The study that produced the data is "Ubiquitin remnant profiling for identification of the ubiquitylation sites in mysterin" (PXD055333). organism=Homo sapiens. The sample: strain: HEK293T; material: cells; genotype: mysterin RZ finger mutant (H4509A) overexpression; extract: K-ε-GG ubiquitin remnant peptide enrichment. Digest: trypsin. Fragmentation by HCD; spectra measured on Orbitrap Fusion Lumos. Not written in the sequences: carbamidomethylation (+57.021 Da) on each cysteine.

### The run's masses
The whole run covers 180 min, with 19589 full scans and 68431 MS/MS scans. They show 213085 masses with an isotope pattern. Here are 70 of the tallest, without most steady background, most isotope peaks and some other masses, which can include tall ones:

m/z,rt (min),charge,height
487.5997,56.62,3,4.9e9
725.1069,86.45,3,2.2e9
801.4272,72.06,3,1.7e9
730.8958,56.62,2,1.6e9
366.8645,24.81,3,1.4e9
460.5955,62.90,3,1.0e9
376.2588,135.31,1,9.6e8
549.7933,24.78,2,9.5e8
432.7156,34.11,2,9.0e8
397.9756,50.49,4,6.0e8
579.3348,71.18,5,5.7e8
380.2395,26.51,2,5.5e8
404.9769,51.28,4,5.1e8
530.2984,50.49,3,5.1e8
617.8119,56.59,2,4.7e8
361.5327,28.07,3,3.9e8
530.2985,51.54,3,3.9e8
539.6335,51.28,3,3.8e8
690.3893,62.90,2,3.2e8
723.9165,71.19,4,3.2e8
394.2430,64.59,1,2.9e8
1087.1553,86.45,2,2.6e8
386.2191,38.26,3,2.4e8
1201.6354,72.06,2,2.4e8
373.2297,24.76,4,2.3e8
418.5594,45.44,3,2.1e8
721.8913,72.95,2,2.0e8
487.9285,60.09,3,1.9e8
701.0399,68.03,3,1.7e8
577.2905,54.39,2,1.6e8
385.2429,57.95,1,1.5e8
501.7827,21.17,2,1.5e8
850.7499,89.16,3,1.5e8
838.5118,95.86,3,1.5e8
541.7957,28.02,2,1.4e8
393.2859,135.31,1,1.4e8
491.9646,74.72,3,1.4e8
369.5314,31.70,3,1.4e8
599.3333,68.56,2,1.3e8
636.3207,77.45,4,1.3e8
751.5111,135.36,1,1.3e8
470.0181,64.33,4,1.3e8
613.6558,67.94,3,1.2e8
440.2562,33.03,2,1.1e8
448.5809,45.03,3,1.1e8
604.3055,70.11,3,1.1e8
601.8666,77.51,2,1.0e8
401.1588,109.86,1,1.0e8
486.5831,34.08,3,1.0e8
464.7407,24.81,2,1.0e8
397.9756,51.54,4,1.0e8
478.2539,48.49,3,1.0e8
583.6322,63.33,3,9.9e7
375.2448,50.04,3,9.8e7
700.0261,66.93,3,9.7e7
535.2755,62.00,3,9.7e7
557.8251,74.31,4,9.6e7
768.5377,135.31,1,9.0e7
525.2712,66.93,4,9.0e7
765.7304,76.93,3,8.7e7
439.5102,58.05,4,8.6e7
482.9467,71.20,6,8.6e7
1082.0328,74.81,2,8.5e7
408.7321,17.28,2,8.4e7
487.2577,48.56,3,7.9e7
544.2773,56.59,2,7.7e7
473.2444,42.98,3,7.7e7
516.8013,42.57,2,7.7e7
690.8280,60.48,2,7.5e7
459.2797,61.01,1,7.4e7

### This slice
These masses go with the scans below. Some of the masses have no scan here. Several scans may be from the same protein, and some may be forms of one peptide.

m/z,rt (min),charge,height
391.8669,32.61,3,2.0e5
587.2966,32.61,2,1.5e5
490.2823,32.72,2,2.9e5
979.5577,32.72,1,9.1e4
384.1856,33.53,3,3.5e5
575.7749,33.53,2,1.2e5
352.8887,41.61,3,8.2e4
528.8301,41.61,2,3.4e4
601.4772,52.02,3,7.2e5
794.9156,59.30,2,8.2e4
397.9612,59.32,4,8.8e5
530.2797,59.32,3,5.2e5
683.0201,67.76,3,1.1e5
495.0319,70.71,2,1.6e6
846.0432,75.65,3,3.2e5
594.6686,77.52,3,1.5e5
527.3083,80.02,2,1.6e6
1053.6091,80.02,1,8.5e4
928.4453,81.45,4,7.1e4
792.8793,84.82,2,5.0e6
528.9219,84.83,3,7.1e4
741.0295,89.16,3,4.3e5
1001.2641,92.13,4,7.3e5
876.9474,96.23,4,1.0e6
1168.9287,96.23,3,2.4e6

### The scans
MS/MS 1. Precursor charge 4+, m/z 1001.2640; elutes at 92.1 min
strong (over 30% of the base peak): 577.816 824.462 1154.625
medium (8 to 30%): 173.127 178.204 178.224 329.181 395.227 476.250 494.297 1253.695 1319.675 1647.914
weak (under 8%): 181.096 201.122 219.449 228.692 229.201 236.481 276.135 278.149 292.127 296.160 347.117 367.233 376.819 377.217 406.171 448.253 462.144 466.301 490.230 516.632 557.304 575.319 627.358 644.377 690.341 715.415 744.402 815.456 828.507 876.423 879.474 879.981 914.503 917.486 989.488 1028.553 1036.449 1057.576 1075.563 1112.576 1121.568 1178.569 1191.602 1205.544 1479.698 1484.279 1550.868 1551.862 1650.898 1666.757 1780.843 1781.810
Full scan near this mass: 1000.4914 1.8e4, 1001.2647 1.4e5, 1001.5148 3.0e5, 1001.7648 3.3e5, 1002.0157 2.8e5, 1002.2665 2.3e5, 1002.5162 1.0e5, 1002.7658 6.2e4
Interpretation: SIQFVDWCPTGFK(gg)VGINYQPPTVVPGGDLAK(gg)VQR
ID confidence: 0.30
Interpreted peaks: a2 (173.127); b2 (201.122); internal QF (276.135); internal PPT-H2O (278.149); internal YQ (292.127); internal PPT (296.160); b3 (329.181); internal WC (347.117); internal PPTV (395.227); internal NYQ (406.171); a4 (448.253); internal DWC (462.144); b4 (476.250); internal QFVD (490.230); internal PPTVV (494.297); b5-H2O (557.304); b5 (575.319); y10 2+ (577.816); y11 2+ (627.358); y4 (644.377); b6 (690.341); y5 (715.415); internal PTGFK(gg)V (744.402); y15-H2O 2+ (815.456); y15 2+ (824.462); y6 (828.507); b7 (876.423); y16-H2O 2+ (879.474); y16-NH3 2+ (879.981); b8 (1036.449); y9 (1057.576); y10 (1154.625); y11 (1253.695); y14 (1550.868); y14 M+1 (1551.862); y15 (1647.914)

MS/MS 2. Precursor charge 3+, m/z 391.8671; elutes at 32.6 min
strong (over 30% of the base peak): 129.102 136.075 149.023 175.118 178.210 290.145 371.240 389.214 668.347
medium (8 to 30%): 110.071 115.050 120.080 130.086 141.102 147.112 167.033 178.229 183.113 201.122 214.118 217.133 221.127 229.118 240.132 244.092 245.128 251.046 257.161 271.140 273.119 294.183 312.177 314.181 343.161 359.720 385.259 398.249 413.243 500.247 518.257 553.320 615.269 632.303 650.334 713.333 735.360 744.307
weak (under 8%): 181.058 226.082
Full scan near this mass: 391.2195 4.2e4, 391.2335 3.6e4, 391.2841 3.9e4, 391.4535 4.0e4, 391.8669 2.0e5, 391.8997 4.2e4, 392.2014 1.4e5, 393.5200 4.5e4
Interpretation: AK(gg)VENEVDR
ID confidence: 0.99
Interpreted peaks: y1 (175.118); y2-NH3 (273.119); y2 (290.145); b2 (314.181); internal VEN (343.161); a3 (385.259); y3 (389.214); y4-H2O (500.247); y4 (518.257); y5-NH3 (615.269); y5 (632.303); y6-NH3 (744.307)

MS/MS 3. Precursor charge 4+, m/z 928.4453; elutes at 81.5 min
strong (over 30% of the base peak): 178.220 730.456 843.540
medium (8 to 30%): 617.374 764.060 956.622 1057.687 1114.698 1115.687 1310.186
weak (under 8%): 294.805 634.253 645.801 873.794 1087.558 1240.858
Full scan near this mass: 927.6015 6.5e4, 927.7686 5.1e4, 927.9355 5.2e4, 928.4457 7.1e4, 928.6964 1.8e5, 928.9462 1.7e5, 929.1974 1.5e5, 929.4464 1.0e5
Interpretation: ESESCDCLQGFQLTHSLGGGTGSGMGTLLISK(gg)IR
ID confidence: 0.60
Interpreted peaks: y4 (617.374); y5 (730.456); y6 (843.540); y7 (956.622); y8 (1057.687); y9 (1114.698)

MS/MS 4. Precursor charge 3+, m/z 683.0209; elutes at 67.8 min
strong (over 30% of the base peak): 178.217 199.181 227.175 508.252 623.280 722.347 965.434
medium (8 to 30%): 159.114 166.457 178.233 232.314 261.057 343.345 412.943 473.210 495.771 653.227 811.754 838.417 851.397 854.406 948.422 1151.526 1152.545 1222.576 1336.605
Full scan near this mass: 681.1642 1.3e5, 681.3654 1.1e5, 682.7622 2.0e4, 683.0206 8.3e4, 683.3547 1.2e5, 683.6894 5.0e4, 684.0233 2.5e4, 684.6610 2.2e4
Interpretation: LLLEK(gg)NASVNEVDFEGR
ID confidence: 0.99
Interpreted peaks: a2 (199.181); b2 (227.175); y4 (508.252); y5 (623.280); y6 (722.347); y7 (851.397); y14 2+ (854.406); y8-NH3 (948.422); y8 (965.434); y10 (1151.526); y11 (1222.576); y12 (1336.605)

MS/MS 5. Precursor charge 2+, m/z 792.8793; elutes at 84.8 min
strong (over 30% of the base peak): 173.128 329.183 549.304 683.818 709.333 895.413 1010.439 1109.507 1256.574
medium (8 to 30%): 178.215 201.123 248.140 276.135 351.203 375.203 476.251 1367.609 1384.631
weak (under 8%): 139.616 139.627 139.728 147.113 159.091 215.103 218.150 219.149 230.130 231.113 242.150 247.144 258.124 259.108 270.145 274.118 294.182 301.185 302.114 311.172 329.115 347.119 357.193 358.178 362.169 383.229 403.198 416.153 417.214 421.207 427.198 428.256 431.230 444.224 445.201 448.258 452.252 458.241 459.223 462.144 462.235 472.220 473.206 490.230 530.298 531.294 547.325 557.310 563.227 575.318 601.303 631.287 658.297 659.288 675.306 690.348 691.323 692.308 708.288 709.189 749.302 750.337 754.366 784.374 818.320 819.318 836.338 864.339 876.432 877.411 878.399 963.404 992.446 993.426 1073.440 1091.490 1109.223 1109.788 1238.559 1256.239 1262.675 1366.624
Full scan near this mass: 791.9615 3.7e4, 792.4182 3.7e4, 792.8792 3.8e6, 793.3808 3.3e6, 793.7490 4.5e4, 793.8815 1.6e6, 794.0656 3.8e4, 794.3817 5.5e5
Interpretation: SIQFVDWCPTGFK
ID confidence: 0.99
Interpreted peaks: y1 (147.113); imm W (159.091); a2 (173.128); b2 (201.123); internal VD (215.103); internal FV-CO (219.149); internal IQ (242.150); internal FV (247.144); internal QF-CO (248.140); internal DW-CO (274.118); internal QF (276.135); y2 (294.182); a3 (301.185); internal DW (302.114); b3-H2O (311.172); b3 (329.183); internal WC (347.119); y3 (351.203); internal FVD (362.169); internal QFV (375.203); internal PTGF (403.198); a4 (448.258); y4 (452.252); b4-H2O (458.241); b4-NH3 (459.223); internal DWC (462.144); b4 (476.251); internal QFVD (490.230); y5-H2O (531.294); a5 (547.325); y5 (549.304); b5-H2O (557.310); b5 (575.318); y11-H2O 2+ (683.818); b6 (690.348); y6-H2O (691.323); y6-NH3 (692.308); y6 (709.333); precursor-NH3 2+ (784.374); b7 (876.432); y7-H2O (877.411); y7 (895.413); y8 (1010.439); y9-H2O (1091.490); y9 (1109.507); y10-H2O (1238.559); y10 (1256.574); y11-H2O (1366.624); y11-NH3 (1367.609); y11 (1384.631)

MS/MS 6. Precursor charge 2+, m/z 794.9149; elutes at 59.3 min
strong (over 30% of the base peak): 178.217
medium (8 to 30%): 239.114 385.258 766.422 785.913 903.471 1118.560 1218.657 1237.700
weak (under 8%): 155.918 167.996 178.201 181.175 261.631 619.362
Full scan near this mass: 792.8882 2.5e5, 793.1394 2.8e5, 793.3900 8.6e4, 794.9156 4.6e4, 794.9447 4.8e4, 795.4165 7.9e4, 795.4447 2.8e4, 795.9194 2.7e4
Interpretation: EK(gg)VNTHFSFPLR
ID confidence: 0.90
Interpreted peaks: y3 (385.258); y5 (619.362); y6 (766.422); precursor-H2O 2+ (785.913); y7 (903.471); y9 (1118.560)

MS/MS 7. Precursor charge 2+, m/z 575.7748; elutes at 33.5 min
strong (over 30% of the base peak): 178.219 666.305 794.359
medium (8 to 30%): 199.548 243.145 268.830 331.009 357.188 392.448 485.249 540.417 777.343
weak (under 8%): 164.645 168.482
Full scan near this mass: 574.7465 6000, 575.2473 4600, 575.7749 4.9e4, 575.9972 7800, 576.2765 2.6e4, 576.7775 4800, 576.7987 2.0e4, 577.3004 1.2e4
Interpretation: NK(gg)QPFSCR
ID confidence: 0.90
Interpreted peaks: b2 (357.188); b3 (485.249); y5 (666.305); y6-NH3 (777.343); y6 (794.359)

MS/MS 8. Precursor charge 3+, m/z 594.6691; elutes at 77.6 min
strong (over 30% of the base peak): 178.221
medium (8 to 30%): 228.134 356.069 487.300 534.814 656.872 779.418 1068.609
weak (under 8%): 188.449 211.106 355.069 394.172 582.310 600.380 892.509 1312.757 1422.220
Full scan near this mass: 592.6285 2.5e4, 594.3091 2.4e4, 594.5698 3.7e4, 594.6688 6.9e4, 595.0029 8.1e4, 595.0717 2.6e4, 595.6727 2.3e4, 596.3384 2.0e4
Interpretation: VQLEPFPEK(gg)LLQAR
ID confidence: 0.90
Interpreted peaks: b2-NH3 (211.106); b2 (228.134); y4 (487.300); y8 2+ (534.814); y5 (600.380); y10 2+ (656.872); y8 (1068.609); y10 (1312.757)

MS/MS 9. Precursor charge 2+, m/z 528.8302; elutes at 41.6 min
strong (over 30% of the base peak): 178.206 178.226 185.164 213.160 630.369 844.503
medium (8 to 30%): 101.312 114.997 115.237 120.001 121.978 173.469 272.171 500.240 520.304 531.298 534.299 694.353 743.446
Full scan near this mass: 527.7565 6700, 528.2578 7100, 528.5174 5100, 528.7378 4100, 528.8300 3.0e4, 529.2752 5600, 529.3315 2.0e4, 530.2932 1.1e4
Interpretation: VITLVK(gg)NR
ID confidence: 0.99
Interpreted peaks: a2 (185.164); b2 (213.160); y3 (531.298); y4 (630.369); y5 (743.446); y6 (844.503)

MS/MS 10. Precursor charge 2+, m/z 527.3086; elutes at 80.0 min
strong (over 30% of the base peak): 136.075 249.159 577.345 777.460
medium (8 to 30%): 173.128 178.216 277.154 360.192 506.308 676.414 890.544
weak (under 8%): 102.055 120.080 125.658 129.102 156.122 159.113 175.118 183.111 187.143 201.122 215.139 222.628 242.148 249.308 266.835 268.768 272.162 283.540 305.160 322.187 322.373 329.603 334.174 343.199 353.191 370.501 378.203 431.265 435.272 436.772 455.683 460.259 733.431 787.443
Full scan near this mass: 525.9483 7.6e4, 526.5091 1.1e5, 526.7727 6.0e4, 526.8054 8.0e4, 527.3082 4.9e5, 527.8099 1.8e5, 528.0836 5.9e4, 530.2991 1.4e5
Interpretation: YLTVAAIFR
ID confidence: 0.99
Interpreted peaks: imm F (120.080); imm Y (136.075); internal TV-CO (173.128); y1 (175.118); internal TV-H2O (183.111); internal LT-CO (187.143); internal TV (201.122); internal LT (215.139); internal VAA (242.148); a2 (249.159); internal TVA (272.162); b2 (277.154); y2-NH3 (305.160); y2 (322.187); internal TVAA (343.199); b3-H2O (360.192); b3 (378.203); y3 (435.272); y8-H2O 2+ (436.772); y4 (506.308); y5 (577.345); y6 (676.414); y7 (777.460); y8 (890.544)

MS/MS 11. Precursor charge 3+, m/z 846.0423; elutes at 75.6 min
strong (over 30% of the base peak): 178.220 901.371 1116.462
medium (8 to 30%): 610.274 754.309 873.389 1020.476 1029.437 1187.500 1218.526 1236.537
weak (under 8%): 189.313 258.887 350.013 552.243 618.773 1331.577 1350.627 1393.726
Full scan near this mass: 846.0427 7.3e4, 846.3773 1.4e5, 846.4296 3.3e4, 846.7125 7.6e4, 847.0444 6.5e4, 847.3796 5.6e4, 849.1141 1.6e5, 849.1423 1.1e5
Interpretation: IK(gg)SGEEDFESLASQFSDCSSAK
ID confidence: 0.90
Interpreted peaks: y5 (552.243); b10 2+ (618.773); y7 (754.309); b7 (873.389); y8 (901.371); y9 (1029.437); y10 (1116.462); y11 (1187.500); b10-H2O (1218.526); b10 (1236.537)

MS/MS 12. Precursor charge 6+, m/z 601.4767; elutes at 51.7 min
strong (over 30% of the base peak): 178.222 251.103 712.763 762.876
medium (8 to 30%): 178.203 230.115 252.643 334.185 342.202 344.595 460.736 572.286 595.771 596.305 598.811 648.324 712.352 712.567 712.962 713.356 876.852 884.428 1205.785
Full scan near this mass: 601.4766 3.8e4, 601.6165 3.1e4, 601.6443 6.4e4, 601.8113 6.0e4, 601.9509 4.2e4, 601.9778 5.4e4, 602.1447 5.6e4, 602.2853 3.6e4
Interpretation: no reliable match

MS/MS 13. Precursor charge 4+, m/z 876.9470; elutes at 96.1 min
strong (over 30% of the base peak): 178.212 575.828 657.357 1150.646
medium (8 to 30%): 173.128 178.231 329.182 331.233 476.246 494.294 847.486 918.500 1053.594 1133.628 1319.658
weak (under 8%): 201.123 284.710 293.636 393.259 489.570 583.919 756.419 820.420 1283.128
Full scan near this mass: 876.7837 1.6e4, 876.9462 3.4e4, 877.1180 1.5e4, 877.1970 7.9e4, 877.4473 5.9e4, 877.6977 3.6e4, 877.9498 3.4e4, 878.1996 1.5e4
Compared with scan 5, this peptide measures about 1920.01 Da heavier. Shared peaks include scan 5's b2, b3 and b4.
Interpretation: SIQFVDWCPTGFK(gg)VGINYQPPTVVPGGDLAK
ID confidence: 0.90
Interpreted peaks: a2 (173.128); b2 (201.123); b3 (329.182); y3 (331.233); b4 (476.246); internal PPTVV (494.294); y12 2+ (575.828); y7 (657.357); y8 (756.419); y11 (1053.594); y12-NH3 (1133.628); y12 (1150.646)

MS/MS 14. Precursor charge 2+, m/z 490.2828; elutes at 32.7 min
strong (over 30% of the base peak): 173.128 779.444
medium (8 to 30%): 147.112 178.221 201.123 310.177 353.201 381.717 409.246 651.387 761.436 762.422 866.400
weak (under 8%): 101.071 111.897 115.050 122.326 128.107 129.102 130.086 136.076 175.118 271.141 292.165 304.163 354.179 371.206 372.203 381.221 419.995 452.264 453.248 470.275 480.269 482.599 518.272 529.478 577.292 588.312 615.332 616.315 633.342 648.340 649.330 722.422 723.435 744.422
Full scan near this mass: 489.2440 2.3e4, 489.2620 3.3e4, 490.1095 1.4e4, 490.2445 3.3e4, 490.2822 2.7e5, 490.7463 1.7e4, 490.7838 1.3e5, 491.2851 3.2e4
Interpretation: SIQK(gg)VYK
ID confidence: 0.90
Interpreted peaks: imm Q (101.071); y1-H2O (129.102); y1-NH3 (130.086); imm Y (136.076); y1 (147.112); a2 (173.128); b2 (201.123); y2-H2O (292.165); y2 (310.177); internal QK(gg) (371.206); y5-NH3 2+ (381.717); y3 (409.246); internal QK(gg)V (470.275); internal QK(gg)VY (633.342); y4 (651.387); y5-NH3 (762.422); y5 (779.444)

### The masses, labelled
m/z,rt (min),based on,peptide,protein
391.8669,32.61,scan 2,AK(gg)VENEVDR,TSPAN3
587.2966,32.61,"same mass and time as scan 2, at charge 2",AK(gg)VENEVDR,TSPAN3
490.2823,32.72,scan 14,SIQK(gg)VYK,TSPAN3
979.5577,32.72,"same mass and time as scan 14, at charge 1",SIQK(gg)VYK,TSPAN3
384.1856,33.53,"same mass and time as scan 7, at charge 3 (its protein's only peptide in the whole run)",NK(gg)QPFSCR,ELOVL5 (rests on one peptide)
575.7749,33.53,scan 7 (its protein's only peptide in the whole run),NK(gg)QPFSCR,ELOVL5 (rests on one peptide)
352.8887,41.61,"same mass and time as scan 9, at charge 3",VITLVK(gg)NR,ALG5
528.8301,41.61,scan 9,VITLVK(gg)NR,ALG5
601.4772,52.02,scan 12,no label,-
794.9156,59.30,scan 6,EK(gg)VNTHFSFPLR,USP34
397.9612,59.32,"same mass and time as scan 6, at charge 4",EK(gg)VNTHFSFPLR,USP34
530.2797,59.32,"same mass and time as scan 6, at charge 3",EK(gg)VNTHFSFPLR,USP34
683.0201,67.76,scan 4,LLLEK(gg)NASVNEVDFEGR,RIPK4
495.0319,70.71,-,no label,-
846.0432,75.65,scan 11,IK(gg)SGEEDFESLASQFSDCSSAK,PIN1
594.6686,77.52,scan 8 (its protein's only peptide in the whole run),VQLEPFPEK(gg)LLQAR,DGUOK (rests on one peptide)
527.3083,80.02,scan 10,YLTVAAIFR,TUBB2B (or a close relative)
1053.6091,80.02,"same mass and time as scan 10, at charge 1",YLTVAAIFR,TUBB2B (or a close relative)
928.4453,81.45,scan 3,ESESCDCLQGFQLTHSLGGGTGSGMGTLLISK(gg)IR (uncertain),"TUBB2B (or a close relative), if the peptide is right"
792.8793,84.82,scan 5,SIQFVDWCPTGFK,TUBA1B (or a close relative)
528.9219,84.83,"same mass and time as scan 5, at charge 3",SIQFVDWCPTGFK,TUBA1B (or a close relative)
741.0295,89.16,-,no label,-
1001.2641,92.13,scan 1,SIQFVDWCPTGFK(gg)VGINYQPPTVVPGGDLAK(gg)VQR (only a guess),"TUBA1B (or a close relative), if the peptide is right"
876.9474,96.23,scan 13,SIQFVDWCPTGFK(gg)VGINYQPPTVVPGGDLAK,TUBA1B (or a close relative)
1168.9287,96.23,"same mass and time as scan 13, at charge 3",SIQFVDWCPTGFK(gg)VGINYQPPTVVPGGDLAK,TUBA1B (or a close relative)

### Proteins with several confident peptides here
- Scans 2 and 14: 2 peptides of Tetraspanin-3 (TSPAN3, O60637). These scans cover residues 109-124 of its 253 residues.
- Scans 5 and 13: 2 peptides of Tubulin alpha-1B chain (TUBA1B, P68363). These scans cover residues 340-370 of its 451 residues. Each could also come from a close relative. Scan 1 may belong here too.